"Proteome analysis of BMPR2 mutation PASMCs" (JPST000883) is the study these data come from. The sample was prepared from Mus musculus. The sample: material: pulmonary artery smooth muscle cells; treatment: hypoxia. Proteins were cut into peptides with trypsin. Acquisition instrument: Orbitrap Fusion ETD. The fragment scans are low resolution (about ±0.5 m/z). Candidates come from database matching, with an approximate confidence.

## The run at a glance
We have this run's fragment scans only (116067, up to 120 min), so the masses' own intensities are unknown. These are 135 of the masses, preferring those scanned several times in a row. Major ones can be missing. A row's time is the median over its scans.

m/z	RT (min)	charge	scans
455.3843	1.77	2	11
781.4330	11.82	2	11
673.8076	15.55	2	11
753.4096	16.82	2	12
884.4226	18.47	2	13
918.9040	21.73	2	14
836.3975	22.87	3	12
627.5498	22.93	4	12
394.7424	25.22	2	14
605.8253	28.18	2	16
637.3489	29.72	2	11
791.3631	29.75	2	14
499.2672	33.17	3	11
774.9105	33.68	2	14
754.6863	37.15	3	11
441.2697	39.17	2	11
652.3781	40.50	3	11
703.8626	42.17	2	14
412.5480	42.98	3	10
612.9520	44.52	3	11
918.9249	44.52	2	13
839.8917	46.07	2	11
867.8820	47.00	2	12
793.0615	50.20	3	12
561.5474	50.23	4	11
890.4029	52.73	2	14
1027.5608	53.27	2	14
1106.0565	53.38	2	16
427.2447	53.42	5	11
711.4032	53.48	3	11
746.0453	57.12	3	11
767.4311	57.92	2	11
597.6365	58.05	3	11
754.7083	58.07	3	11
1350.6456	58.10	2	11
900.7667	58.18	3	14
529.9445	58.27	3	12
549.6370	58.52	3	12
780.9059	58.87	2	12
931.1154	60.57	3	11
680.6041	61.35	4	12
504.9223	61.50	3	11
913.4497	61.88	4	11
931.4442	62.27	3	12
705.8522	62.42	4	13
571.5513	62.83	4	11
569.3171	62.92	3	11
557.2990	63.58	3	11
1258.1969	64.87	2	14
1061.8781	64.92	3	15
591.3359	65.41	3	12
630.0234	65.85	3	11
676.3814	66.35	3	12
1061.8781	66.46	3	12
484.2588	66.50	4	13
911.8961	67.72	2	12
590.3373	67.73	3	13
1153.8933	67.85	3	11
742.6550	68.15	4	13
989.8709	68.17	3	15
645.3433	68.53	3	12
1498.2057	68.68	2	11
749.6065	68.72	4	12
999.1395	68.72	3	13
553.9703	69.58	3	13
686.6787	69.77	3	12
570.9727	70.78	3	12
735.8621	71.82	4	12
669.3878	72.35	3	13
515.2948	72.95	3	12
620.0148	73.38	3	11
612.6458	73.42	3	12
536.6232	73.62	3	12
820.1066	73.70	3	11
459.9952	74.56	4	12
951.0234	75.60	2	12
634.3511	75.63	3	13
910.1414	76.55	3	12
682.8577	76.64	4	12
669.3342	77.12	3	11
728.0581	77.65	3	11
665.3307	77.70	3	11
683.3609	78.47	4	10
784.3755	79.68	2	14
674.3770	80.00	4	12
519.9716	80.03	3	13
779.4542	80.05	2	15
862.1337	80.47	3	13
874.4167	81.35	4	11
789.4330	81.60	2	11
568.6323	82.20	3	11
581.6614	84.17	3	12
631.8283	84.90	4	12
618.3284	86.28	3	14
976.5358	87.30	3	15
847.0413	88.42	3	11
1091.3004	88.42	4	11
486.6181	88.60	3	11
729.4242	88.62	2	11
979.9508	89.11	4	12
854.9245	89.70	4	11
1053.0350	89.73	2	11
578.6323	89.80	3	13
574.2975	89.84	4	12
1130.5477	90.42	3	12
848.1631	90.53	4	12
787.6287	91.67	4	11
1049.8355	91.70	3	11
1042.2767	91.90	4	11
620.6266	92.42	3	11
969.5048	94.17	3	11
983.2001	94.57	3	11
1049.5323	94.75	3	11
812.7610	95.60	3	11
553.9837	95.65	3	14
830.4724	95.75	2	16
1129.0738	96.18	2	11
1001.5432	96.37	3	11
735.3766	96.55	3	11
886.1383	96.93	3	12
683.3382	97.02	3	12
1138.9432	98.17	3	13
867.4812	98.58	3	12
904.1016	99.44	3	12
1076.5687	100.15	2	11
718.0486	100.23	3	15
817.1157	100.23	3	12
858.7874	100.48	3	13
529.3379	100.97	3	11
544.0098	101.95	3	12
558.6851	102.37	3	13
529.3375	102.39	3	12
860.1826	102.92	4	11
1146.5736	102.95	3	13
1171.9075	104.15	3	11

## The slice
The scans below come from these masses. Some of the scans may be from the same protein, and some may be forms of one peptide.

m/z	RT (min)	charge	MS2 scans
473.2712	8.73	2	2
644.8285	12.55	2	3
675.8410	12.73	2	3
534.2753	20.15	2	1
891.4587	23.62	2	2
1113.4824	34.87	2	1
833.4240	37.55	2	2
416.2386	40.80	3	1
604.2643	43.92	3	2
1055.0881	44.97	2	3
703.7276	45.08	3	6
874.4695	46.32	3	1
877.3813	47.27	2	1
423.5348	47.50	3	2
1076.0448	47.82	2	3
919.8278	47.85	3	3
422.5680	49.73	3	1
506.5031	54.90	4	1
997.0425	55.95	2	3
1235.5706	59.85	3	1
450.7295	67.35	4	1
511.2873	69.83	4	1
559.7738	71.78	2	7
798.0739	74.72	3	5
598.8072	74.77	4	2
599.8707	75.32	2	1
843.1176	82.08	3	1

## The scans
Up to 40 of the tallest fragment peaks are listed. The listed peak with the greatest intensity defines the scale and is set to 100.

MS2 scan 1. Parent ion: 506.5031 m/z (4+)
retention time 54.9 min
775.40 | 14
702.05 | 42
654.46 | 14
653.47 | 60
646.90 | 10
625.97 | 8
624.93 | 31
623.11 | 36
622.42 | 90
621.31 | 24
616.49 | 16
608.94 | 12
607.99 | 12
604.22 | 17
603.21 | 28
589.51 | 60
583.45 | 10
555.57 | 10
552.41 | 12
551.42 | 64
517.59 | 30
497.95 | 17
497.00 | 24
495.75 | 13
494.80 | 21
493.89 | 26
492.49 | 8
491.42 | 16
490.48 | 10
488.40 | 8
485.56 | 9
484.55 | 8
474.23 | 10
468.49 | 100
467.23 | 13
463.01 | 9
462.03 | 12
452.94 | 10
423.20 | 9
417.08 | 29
Match: GTVTDFPGFDGRADAEVLR, probability 0.99
From: Annexin A5 (Anxa5, P48036)
Peaks accounted for:
- 462.03: b9²⁺
- 468.49: y13³⁺
- 474.23: b5
- 493.89: y9²⁺
- 517.59: y14³⁺
- 551.42: y10²⁺
- 589.51: y16³⁺
- 621.31: b6
- 622.42: y17³⁺
- 624.93: y11²⁺
- 653.47: y12²⁺
- 702.05: y13²⁺
- 775.40: b8 or y14²⁺

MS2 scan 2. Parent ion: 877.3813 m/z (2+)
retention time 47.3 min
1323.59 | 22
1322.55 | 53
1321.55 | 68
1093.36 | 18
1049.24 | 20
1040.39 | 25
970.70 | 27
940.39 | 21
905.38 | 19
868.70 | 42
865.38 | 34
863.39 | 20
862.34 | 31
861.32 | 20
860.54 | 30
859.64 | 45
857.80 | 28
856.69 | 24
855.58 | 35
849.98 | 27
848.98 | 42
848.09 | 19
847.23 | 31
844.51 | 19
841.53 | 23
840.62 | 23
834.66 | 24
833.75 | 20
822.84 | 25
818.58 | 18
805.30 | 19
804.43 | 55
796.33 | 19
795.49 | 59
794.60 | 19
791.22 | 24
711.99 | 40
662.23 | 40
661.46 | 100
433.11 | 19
Match: DCLTPMGMTSENVAER, probability 0.65
From: 3-ketoacyl-CoA thiolase A, peroxisomal (Acaa1a, Q921H8), if the peptide is right
Peaks accounted for:
- 433.11: b4
- 661.46: y12²⁺ or b6
- 711.99: y13²⁺
- 804.43: y7
- 805.30: y7 M+1
- 868.70: parent-H2O²⁺
- 905.38: y8
- 1093.36: y10
- 1321.55: y12
- 1322.55: y12 M+1

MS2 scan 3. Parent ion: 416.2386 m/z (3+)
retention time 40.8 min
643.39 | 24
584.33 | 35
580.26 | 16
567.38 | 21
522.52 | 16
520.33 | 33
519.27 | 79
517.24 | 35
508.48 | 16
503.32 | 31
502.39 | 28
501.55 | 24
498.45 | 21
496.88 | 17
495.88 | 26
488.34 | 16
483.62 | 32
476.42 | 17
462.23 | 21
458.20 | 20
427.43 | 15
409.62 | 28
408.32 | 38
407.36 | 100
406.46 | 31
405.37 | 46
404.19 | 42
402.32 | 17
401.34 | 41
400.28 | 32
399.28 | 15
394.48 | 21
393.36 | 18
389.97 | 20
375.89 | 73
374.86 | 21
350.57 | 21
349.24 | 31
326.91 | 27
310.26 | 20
Match: LKIAGNMGLAMK, probability 0.99
From: Sterol carrier protein 2 (Scp2, P32020)
Peaks accounted for:
- 349.24: y3
- 393.36: b8²⁺
- 462.23: y4
- 503.32: y10²⁺
- 519.27: y5
- 520.33: y5 M+1
- 567.38: y11²⁺

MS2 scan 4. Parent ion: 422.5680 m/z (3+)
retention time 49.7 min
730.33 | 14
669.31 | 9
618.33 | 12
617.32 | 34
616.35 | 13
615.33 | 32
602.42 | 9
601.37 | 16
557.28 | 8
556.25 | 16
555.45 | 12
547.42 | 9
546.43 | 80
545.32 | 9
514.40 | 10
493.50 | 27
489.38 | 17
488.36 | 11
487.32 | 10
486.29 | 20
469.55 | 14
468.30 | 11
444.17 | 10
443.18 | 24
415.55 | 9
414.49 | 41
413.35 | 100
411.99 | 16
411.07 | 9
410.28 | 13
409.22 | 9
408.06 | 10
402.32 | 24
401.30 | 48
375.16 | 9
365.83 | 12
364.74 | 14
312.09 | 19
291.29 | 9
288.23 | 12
Match: unidentified

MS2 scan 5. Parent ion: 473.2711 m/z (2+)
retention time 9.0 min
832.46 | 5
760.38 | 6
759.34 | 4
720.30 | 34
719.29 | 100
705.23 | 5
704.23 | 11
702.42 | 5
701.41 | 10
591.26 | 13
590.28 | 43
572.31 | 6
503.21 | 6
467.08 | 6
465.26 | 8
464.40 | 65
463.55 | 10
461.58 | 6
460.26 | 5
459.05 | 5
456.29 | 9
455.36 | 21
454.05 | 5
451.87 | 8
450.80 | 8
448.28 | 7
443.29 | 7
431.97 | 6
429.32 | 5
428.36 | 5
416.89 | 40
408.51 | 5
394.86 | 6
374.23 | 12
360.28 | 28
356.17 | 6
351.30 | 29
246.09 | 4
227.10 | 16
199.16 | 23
Match: LLESEKAR, probability 0.99
From: 3-ketoacyl-CoA thiolase A, peroxisomal (Acaa1a, Q921H8)
Peaks accounted for:
- 199.16: a2
- 227.10: b2
- 246.09: y2
- 360.28: y6²⁺
- 374.23: y3
- 416.89: y7²⁺
- 443.29: b4
- 464.40: parent-H2O²⁺
- 503.21: y4
- 590.28: y5
- 591.26: y5 M+1
- 701.41: y6-H2O
- 702.42: y6-H2O M+1
- 719.29: y6
- 720.30: y6 M+1
- 832.46: y7

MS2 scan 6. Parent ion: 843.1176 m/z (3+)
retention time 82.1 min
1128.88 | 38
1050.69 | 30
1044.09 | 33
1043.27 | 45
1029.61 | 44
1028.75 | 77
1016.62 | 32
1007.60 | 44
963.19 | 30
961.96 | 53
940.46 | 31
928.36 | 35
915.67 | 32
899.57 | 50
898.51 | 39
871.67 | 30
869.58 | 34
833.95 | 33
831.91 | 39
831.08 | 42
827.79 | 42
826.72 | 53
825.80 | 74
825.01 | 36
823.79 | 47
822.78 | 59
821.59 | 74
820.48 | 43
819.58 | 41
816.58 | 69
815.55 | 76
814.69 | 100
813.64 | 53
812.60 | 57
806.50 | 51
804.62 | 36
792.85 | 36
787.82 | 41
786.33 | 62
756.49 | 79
Match: FDDGVVHLC[Carbamidomethyl]WVRSGISRAALLR, probability 0.60
From: Sphingosine kinase 2 (Sphk2, Q9JIA7), if the peptide is right
Peaks accounted for:
- 786.33: y7 or b13²⁺
- 871.67: b15²⁺
- 899.57: y8
- 1043.27: b9 or y10

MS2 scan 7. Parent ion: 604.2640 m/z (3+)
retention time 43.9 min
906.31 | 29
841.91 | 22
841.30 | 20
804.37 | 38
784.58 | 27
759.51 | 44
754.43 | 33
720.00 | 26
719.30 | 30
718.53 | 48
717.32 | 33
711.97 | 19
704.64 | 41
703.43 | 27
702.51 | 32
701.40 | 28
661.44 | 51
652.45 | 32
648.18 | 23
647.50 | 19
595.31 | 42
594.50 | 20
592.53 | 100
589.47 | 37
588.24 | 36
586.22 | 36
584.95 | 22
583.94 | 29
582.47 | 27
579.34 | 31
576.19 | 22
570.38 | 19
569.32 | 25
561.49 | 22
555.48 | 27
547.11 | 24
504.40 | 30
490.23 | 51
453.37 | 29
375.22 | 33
Match: DC[Carbamidomethyl]LTPMGMTSENVAER, probability 0.99
From: 3-ketoacyl-CoA thiolase A, peroxisomal (Acaa1a, Q921H8)
Peaks accounted for:
- 375.22: y3
- 453.37: y8²⁺
- 490.23: b4
- 504.40: b9²⁺
- 569.32: b5-H2O
- 588.24: y5
- 661.44: y12²⁺
- 711.97: y13²⁺
- 717.32: y6
- 754.43: b14²⁺
- 804.37: y7
- 906.31: b8

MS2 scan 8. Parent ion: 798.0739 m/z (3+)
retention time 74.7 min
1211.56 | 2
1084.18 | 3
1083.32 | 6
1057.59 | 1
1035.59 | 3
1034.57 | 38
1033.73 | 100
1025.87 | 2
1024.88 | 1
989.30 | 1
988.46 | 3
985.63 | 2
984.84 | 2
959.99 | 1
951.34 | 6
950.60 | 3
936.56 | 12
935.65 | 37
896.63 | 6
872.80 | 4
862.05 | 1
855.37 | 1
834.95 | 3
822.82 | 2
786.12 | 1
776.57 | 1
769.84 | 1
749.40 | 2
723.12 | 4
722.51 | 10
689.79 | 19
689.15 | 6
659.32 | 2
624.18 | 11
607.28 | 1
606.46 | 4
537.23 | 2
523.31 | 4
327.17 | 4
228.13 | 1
Match: INVPVPQFGGGDPADIIHDFQR, probability 0.90
From: Integral membrane protein 2C (Itm2c, Q91VK4)
Peaks accounted for:
- 327.17: b3
- 523.31: b5
- 606.46: y10²⁺
- 624.18: y17³⁺
- 689.79: y19³⁺
- 722.51: y20³⁺
- 935.65: y17²⁺
- 1033.73: y19²⁺
- 1083.32: y20²⁺

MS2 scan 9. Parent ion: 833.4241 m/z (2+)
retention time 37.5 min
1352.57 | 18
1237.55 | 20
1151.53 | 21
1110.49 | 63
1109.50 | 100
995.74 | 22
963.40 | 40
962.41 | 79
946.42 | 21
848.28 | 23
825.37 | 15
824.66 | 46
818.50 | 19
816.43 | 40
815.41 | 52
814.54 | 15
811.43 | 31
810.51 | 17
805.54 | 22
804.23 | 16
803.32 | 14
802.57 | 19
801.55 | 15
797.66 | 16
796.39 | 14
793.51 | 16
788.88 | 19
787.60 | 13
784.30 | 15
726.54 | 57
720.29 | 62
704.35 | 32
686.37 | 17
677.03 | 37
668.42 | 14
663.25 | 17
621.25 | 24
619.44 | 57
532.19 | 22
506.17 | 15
Match: TLVDKFNQGMANTAR, probability 0.99
From: Protein disulfide isomerase Creld2 (Creld2, Q9CYA0)
Peaks accounted for:
- 532.19: y5
- 619.44: y11²⁺
- 663.25: y6
- 677.03: y12²⁺
- 686.37: b6-H2O
- 704.35: b6
- 720.29: y7
- 726.54: y13²⁺
- 818.50: b7
- 824.66: parent-H2O²⁺
- 848.28: y8
- 946.42: b8
- 962.41: y9
- 963.40: y9 M+1
- 1109.50: y10
- 1110.49: y10 M+1
- 1237.55: y11
- 1352.57: y12

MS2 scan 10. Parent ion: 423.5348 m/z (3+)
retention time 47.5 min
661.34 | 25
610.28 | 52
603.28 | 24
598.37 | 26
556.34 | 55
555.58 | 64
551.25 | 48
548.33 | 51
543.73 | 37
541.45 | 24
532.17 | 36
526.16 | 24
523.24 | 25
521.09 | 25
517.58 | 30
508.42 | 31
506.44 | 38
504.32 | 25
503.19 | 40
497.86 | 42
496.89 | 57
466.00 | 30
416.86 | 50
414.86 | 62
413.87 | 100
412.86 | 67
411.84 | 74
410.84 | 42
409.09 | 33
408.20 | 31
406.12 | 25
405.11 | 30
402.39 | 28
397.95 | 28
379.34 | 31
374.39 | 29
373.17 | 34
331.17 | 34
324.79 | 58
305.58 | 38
Match: GTVTDFPGFDGR, probability 0.90
From: Annexin A5 (Anxa5, P48036)
Peaks accounted for:
- 324.79: y6²⁺
- 506.44: y9²⁺
- 551.25: y5
- 603.28: b6-H2O

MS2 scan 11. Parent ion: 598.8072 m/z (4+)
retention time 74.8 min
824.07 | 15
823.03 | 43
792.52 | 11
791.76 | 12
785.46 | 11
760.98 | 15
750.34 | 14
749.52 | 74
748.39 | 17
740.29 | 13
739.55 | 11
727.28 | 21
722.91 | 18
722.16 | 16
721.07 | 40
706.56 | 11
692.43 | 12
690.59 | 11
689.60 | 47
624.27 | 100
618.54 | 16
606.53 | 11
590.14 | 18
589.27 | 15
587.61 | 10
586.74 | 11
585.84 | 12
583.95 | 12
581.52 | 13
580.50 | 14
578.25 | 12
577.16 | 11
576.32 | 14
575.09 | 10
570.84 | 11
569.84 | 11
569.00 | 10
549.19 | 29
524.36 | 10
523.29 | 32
The same neutral mass as scan 8, in a different charge state and at about the same time. Shared peaks include scan 8's b5, y17³⁺ and y19³⁺.
Match: INVPVPQFGGGDPADIIHDFQR, probability 0.90
From: Integral membrane protein 2C (Itm2c, Q91VK4)
Peaks accounted for:
- 523.29: b5
- 524.36: b5 M+1
- 624.27: y17³⁺
- 689.60: y19³⁺
- 692.43: y12²⁺
- 721.07: y13²⁺
- 748.39: b7
- 749.52: y14²⁺
- 823.03: y15²⁺

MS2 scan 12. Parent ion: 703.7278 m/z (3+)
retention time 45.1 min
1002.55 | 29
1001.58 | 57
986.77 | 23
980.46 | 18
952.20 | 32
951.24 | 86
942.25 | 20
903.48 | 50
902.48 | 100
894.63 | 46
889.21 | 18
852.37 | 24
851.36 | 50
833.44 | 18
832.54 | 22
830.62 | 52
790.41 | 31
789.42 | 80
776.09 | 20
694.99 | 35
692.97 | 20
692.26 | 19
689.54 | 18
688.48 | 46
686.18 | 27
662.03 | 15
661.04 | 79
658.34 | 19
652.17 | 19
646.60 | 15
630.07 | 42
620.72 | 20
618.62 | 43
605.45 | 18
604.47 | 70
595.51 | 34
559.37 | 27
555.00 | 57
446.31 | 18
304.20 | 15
Match: HALKGAGTDEKVLTEIIASR, probability 0.99
From: Annexin A5 (Anxa5, P48036)
Peaks accounted for:
- 304.20: b3-H2O
- 446.31: y4
- 555.00: b11²⁺
- 559.37: y5
- 604.47: b12²⁺
- 630.07: y11²⁺
- 658.34: y19³⁺
- 661.04: b13²⁺
- 688.48: y6
- 689.54: y6 M+1
- 776.09: b15²⁺
- 789.42: y7
- 790.41: y7 M+1
- 830.62: y16²⁺
- 832.54: b16²⁺
- 851.36: b9
- 852.37: b9 M+1
- 889.21: b17²⁺
- 894.63: y17²⁺
- 902.48: y8
- 903.48: y8 M+1
- 942.25: y18-H2O²⁺
- 951.24: y18²⁺
- 980.46: b10
- 986.77: y19²⁺
- 1001.58: y9
- 1002.55: y9 M+1

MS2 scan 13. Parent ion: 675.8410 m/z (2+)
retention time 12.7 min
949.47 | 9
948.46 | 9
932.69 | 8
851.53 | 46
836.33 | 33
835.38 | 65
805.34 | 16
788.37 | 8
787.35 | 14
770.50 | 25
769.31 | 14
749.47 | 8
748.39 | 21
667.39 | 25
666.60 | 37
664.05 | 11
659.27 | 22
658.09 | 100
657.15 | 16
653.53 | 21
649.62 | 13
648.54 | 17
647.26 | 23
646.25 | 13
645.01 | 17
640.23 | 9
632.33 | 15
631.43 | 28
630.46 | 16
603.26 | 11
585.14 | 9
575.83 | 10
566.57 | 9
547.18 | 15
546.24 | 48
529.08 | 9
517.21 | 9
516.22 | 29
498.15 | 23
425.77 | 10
Match: AETTLSTTPSQSK, probability 0.99
From: CXADR-like membrane protein (Clmp, Q8R373)
Peaks accounted for:
- 498.15: b5-H2O
- 516.22: b5
- 517.21: b5 M+1
- 546.24: y5
- 547.18: y5 M+1
- 575.83: y11²⁺
- 603.26: b6
- 640.23: y12²⁺
- 647.26: y6
- 666.60: parent-H2O²⁺
- 748.39: y7
- 749.47: y7 M+1
- 787.35: b8-H2O
- 805.34: b8
- 835.38: y8
- 836.33: y8 M+1
- 948.46: y9

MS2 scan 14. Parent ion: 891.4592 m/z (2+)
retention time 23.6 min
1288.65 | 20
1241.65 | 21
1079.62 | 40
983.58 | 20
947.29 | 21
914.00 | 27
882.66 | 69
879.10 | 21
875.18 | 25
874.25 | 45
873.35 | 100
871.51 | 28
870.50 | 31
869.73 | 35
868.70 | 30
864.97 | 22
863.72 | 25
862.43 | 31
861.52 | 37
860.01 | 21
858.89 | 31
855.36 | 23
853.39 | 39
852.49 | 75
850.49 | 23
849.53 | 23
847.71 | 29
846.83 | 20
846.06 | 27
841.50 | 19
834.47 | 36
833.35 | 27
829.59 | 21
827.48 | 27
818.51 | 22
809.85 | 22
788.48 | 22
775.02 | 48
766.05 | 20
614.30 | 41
Match: YYTLEEIQKHKDSK, probability 0.99
From: Cytochrome b5 (Cyb5a, P56395)
Peaks accounted for:
- 614.30: y5
- 775.02: b12²⁺
- 818.51: b13²⁺
- 870.50: y7
- 882.66: parent-H2O²⁺
- 983.58: y8
- 1241.65: y10
- 1288.65: b10-NH3

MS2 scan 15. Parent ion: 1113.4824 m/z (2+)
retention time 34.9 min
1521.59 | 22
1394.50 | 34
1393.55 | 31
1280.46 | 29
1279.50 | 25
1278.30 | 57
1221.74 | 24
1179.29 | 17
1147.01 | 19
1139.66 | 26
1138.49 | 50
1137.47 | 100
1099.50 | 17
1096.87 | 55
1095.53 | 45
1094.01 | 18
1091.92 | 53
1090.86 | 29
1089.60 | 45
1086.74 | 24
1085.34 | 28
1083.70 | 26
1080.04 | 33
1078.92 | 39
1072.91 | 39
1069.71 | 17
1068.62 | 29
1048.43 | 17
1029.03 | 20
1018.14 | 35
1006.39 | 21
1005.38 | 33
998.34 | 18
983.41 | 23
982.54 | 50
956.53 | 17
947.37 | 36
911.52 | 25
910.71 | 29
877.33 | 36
Match: TC[Carbamidomethyl]SGPSNKDC[Carbamidomethyl]IQC[Carbamidomethyl]EVGWAR at M+1, probability 0.90
From: Protein disulfide isomerase Creld2 (Creld2, Q9CYA0)
Peaks accounted for:
- 877.33: y7
- 947.37: b9
- 982.54: y17²⁺
- 1005.38: y8
- 1006.39: y8 M+1
- 1393.55: y11
- 1521.59: y12

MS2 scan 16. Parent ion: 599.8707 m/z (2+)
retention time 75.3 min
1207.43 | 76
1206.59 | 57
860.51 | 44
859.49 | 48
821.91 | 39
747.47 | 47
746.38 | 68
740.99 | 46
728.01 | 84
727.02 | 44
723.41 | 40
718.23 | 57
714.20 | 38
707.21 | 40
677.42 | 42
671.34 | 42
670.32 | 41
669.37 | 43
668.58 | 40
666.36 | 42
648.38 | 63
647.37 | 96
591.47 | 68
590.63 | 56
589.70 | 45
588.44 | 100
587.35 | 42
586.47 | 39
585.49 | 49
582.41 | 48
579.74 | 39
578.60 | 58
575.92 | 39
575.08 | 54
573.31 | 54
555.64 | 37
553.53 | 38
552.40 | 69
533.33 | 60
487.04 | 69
Match: LLILVNPFGGR, probability 0.99
From: Sphingosine kinase 2 (Sphk2, Q9JIA7)
Peaks accounted for:
- 533.33: y5
- 552.40: b5
- 590.63: parent-H2O²⁺
- 647.37: y6
- 746.38: y7
- 859.49: y8

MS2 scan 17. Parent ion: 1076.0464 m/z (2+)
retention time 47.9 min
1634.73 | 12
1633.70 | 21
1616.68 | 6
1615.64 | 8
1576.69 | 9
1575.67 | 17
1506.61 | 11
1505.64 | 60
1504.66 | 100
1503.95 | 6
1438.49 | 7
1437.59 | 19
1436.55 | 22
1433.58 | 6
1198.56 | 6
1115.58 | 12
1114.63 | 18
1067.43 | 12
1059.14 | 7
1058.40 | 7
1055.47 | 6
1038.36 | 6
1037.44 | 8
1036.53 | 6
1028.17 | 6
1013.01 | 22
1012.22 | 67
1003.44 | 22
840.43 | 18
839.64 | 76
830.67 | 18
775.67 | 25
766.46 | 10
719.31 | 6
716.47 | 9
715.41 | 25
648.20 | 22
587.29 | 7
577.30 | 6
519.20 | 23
Match: GTVTDFPGFDGRADAEVLRK, probability 0.90
From: Annexin A5 (Anxa5, P48036)
Peaks accounted for:
- 715.41: y6
- 716.47: y6 M+1
- 830.67: y7 or y15-H2O²⁺
- 839.64: y15²⁺
- 1037.44: b10
- 1038.36: b10 M+1
- 1114.63: y10
- 1115.58: y10 M+1
- 1433.58: y13
- 1436.55: b14
- 1437.59: b14 M+1

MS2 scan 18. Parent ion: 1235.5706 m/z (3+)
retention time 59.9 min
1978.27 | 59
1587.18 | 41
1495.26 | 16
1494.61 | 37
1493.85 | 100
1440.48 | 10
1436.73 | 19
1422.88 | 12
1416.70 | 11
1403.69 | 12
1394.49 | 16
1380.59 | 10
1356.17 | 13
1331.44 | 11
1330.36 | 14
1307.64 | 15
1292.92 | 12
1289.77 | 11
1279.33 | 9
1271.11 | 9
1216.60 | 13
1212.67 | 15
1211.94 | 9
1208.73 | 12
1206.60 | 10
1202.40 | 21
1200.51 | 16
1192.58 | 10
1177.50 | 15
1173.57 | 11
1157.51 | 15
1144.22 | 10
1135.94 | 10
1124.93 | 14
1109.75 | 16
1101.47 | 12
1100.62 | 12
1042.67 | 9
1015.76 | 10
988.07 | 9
Match: C[Carbamidomethyl]ELEGEPTEGSDLTLQC[Carbamidomethyl]ESASGTKPIVYYWQR at M+1, probability 0.60
From: CXADR-like membrane protein (Clmp, Q8R373), if the peptide is right
Peaks accounted for:
- 1101.47: y29³⁺
- 1144.22: y19²⁺
- 1200.51: y20²⁺
- 1330.36: y23²⁺ or b25-H2O²⁺
- 1394.49: y24²⁺
- 1493.85: y26²⁺
- 1587.18: y28²⁺

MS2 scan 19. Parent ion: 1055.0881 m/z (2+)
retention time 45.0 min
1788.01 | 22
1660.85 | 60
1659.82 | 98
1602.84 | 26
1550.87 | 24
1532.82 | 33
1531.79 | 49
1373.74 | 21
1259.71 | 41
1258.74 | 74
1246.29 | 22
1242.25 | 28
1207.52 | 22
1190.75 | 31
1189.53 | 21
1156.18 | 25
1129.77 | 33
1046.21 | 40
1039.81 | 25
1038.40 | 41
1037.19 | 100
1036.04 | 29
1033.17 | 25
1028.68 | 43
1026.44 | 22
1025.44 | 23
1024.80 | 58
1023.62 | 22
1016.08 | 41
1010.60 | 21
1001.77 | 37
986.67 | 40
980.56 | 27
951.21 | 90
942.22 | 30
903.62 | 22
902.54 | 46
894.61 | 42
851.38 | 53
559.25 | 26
The same neutral mass as scan 12, in a different charge state and at about the same time. Recurring here: that scan's b9, b10, y5, y8, y9, y17²⁺, y18²⁺ and y19²⁺.
Match: HALKGAGTDEKVLTEIIASR, probability 0.99
From: Annexin A5 (Anxa5, P48036)
Peaks accounted for:
- 559.25: y5
- 851.38: b9
- 894.61: y17²⁺
- 902.54: y8
- 903.62: y8 M+1
- 951.21: y18²⁺
- 980.56: b10
- 986.67: y19²⁺
- 1001.77: y9
- 1046.21: parent-H2O²⁺
- 1129.77: y10
- 1189.53: b12-H2O
- 1207.52: b12
- 1258.74: y11
- 1259.71: y11 M+1
- 1373.74: y12
- 1531.79: y14
- 1532.82: y14 M+1
- 1550.87: b15
- 1602.84: y15
- 1659.82: y16
- 1660.85: y16 M+1
- 1788.01: y17

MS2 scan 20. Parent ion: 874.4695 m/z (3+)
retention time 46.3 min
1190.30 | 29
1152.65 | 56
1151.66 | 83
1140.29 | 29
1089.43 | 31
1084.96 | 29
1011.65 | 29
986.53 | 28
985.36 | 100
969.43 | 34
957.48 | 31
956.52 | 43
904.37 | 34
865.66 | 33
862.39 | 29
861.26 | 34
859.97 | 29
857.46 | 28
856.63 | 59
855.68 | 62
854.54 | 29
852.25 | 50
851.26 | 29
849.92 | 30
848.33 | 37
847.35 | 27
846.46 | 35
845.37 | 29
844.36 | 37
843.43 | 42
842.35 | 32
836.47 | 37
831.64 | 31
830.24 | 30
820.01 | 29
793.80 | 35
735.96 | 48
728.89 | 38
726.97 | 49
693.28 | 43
Match: ADKADKAAASGPASASAPAAEILLTPAR, probability 0.90
From: Integral membrane protein 2C (Itm2c, Q91VK4)
Peaks accounted for:
- 726.97: b24³⁺ or b17-H2O²⁺
- 735.96: b17²⁺
- 820.01: b19²⁺
- 842.35: b9
- 855.68: b20²⁺
- 1089.43: b24²⁺
- 1140.29: b25²⁺
- 1151.66: y11
- 1152.65: y11 M+1

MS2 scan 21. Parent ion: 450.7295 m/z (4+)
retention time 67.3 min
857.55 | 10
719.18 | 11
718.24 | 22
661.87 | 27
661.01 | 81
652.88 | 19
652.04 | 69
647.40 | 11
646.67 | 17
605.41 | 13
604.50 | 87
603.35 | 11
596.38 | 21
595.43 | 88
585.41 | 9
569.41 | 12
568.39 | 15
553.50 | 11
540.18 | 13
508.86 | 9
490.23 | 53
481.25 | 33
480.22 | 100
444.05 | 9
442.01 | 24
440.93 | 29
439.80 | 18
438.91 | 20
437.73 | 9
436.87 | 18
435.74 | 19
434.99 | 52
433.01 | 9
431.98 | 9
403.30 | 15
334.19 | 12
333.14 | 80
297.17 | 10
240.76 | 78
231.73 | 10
Match: WGTDEEKFITIFGTR, probability 0.90
From: Annexin A5 (Anxa5, P48036)
Peaks accounted for:
- 240.76: y4²⁺
- 297.17: y5²⁺
- 333.14: y3
- 480.22: y4
- 481.25: y4 M+1
- 595.43: b10-H2O²⁺
- 604.50: b10²⁺
- 652.04: b11-H2O²⁺
- 661.01: b11²⁺
- 718.24: b6
- 719.18: b6 M+1

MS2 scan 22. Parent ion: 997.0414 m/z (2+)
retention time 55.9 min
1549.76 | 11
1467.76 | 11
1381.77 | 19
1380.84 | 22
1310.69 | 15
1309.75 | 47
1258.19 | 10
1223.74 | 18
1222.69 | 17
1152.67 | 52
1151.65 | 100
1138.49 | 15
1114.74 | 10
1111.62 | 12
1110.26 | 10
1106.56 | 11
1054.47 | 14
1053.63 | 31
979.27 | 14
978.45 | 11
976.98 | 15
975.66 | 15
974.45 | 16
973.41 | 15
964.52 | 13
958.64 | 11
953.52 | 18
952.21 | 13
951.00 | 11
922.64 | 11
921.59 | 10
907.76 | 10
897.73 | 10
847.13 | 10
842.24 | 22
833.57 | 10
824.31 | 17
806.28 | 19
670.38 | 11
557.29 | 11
Match: AAASGPASASAPAAEILLTPAR, probability 0.90
From: Integral membrane protein 2C (Itm2c, Q91VK4)
Peaks accounted for:
- 557.29: y5
- 670.38: y6
- 824.31: b11-H2O
- 842.24: b11
- 847.13: y18²⁺
- 1151.65: y11
- 1152.67: y11 M+1
- 1222.69: y12
- 1309.75: y13
- 1310.69: y13 M+1
- 1380.84: y14
- 1381.77: y14 M+1
- 1467.76: y15
- 1549.76: b18

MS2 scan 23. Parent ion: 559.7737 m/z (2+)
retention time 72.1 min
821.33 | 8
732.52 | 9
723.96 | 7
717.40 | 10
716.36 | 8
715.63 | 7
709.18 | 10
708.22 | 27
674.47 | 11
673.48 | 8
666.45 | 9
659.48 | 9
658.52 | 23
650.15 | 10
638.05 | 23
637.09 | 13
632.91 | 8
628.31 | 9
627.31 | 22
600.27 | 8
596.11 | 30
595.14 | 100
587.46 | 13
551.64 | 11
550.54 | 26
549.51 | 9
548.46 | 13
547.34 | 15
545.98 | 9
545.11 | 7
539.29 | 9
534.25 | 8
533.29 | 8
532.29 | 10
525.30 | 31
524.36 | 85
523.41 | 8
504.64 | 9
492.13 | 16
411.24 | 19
Match: ALLLLCGGEDD, probability 0.75
From: Annexin A5 (Anxa5, P48036), if the peptide is right
Peaks accounted for:
- 411.24: b4
- 492.13: y5
- 524.36: b5
- 525.30: b5 M+1
- 595.14: y6
- 596.11: y6 M+1
- 627.31: b6
- 628.31: b6 M+1
- 666.45: b7-H2O
- 708.22: y7
- 709.18: y7 M+1
- 821.33: y8

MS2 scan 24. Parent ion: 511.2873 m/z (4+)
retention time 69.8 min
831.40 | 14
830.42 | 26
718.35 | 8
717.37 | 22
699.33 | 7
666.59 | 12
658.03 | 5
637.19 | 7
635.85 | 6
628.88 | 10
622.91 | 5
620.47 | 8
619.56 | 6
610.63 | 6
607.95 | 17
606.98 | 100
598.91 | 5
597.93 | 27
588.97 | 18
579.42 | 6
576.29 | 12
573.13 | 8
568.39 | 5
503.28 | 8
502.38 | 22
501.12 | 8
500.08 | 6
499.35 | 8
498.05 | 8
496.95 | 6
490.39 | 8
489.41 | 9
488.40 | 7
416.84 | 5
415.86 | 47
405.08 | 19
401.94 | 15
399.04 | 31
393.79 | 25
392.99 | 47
Match: IAQFLSGIPETVPLSTVNR, probability 0.90
From: 3-ketoacyl-CoA thiolase A, peroxisomal (Acaa1a, Q921H8) (or a close relative)
Peaks accounted for:
- 415.86: b8²⁺
- 576.29: y5
- 579.42: b11²⁺
- 597.93: y11-H2O²⁺
- 606.98: y11²⁺
- 628.88: b12²⁺
- 699.33: b7-H2O
- 717.37: b7
- 718.35: b7 M+1
- 830.42: b8
- 831.40: b8 M+1

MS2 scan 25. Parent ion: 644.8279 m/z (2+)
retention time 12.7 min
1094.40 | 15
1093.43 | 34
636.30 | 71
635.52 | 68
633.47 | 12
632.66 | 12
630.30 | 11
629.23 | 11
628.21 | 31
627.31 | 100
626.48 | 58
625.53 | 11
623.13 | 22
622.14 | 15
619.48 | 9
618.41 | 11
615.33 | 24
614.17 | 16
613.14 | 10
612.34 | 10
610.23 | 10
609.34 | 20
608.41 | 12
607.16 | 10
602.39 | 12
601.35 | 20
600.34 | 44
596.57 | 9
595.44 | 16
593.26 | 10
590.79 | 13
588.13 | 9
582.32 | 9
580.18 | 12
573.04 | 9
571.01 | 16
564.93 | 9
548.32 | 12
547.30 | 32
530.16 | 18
Match: ESAEREIADLR, probability 0.60
From: Rab GTPase-binding effector protein 1 (Rabep1, O35551), if the peptide is right
Peaks accounted for:
- 636.30: parent-H2O²⁺

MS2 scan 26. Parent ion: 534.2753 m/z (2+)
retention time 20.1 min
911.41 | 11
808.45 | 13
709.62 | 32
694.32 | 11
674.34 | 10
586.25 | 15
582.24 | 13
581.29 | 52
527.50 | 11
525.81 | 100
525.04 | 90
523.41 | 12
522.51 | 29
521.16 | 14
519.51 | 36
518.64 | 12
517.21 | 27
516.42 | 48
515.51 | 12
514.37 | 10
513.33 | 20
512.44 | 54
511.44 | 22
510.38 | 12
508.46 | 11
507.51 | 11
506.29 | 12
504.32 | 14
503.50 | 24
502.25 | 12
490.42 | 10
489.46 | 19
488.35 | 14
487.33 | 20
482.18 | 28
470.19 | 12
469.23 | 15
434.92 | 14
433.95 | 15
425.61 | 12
Match: DGSNIVYTAK, probability 0.50
From: DnaJ homolog subfamily B member 4 (Dnajb4, Q9D832), if the peptide is right
Peaks accounted for:
- 469.23: b5-H2O
- 482.18: y4
- 487.33: b5
- 525.04: parent-H2O²⁺
- 581.29: y5
- 582.24: y5 M+1
- 586.25: b6
- 694.32: y6
- 808.45: y7

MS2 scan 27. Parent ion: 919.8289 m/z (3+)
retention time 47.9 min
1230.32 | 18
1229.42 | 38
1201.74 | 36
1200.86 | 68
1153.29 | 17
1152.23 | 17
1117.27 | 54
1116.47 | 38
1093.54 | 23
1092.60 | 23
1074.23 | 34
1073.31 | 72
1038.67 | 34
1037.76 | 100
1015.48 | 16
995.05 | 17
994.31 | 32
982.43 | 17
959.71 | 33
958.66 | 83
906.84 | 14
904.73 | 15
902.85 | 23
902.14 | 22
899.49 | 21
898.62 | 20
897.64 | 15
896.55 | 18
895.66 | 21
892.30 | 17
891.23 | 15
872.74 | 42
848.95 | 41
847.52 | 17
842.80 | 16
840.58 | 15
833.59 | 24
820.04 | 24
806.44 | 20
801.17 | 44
Match: AAASGPASASAPAAEILLTPAREERPPR, probability 0.90
From: Integral membrane protein 2C (Itm2c, Q91VK4)
Peaks accounted for:
- 820.04: y24³⁺
- 848.95: y25³⁺
- 872.74: y26³⁺
- 958.66: y17²⁺
- 994.31: y18²⁺
- 1037.76: y19²⁺
- 1073.31: y20²⁺
- 1116.47: y21²⁺
- 1117.27: b24²⁺
- 1152.23: y22²⁺
- 1200.86: y23²⁺
- 1229.42: y24²⁺

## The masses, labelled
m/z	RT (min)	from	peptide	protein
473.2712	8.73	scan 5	LLESEKAR	Acaa1a
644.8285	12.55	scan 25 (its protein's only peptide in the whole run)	ESAEREIADLR (uncertain)	Rabep1, if the peptide is right (rests on one peptide)
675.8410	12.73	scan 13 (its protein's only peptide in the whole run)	AETTLSTTPSQSK	Clmp (rests on one peptide)
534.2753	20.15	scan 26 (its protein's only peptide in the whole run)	DGSNIVYTAK (uncertain)	Dnajb4, if the peptide is right (rests on one peptide)
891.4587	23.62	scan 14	YYTLEEIQKHKDSK	Cyb5a
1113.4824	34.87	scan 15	TC[Carbamidomethyl]SGPSNKDC[Carbamidomethyl]IQC[Carbamidomethyl]EVGWAR at M+1	Creld2
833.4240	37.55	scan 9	TLVDKFNQGMANTAR	Creld2
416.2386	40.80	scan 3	LKIAGNMGLAMK	Scp2
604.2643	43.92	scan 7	DC[Carbamidomethyl]LTPMGMTSENVAER	Acaa1a
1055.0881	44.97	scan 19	HALKGAGTDEKVLTEIIASR	Anxa5
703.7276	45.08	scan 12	HALKGAGTDEKVLTEIIASR	Anxa5
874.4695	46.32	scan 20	ADKADKAAASGPASASAPAAEILLTPAR	Itm2c
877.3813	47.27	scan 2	DCLTPMGMTSENVAER (uncertain)	Acaa1a, if the peptide is right
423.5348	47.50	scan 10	GTVTDFPGFDGR	Anxa5
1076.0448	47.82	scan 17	GTVTDFPGFDGRADAEVLRK	Anxa5
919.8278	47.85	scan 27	AAASGPASASAPAAEILLTPAREERPPR	Itm2c
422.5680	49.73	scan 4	unknown	-
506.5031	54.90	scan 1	GTVTDFPGFDGRADAEVLR	Anxa5
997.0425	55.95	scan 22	AAASGPASASAPAAEILLTPAR	Itm2c
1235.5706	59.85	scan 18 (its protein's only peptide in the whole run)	C[Carbamidomethyl]ELEGEPTEGSDLTLQC[Carbamidomethyl]ESASGTKPIVYYWQR at M+1 (uncertain)	Clmp, if the peptide is right (rests on one peptide)
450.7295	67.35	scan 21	WGTDEEKFITIFGTR	Anxa5
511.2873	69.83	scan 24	IAQFLSGIPETVPLSTVNR	Acaa1a (or a close relative)
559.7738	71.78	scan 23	ALLLLCGGEDD (uncertain)	Anxa5, if the peptide is right
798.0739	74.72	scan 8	INVPVPQFGGGDPADIIHDFQR	Itm2c
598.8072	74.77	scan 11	INVPVPQFGGGDPADIIHDFQR	Itm2c
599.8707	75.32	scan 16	LLILVNPFGGR	Sphk2
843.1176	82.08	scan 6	FDDGVVHLC[Carbamidomethyl]WVRSGISRAALLR (uncertain)	Sphk2, if the peptide is right

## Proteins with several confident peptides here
- Scans 1, 10, 12, 17, 19 and 21: 5 peptides of Annexin A5 (Anxa5, P48036). These scans cover residues 5-24, 96-115 and 185-199 of its 319 residues. Scan 23 may belong here too.
- Scans 5, 7 and 24: 3 peptides of 3-ketoacyl-CoA thiolase A, peroxisomal (Acaa1a, Q921H8). These scans cover residues 103-121 and 168-191 of its 424 residues. 1 of the peptides could also come from a close relative. Scan 2 may belong here too.
- Scans 8, 11, 20, 22 and 27: 4 peptides of Integral membrane protein 2C (Itm2c, Q91VK4). These scans cover residues 15-48 and 131-152 of its 269 residues.
- Scans 9 and 15: 2 peptides of Protein disulfide isomerase Creld2 (Creld2, Q9CYA0). These scans cover residues 34-48 and 203-221 of its 350 residues.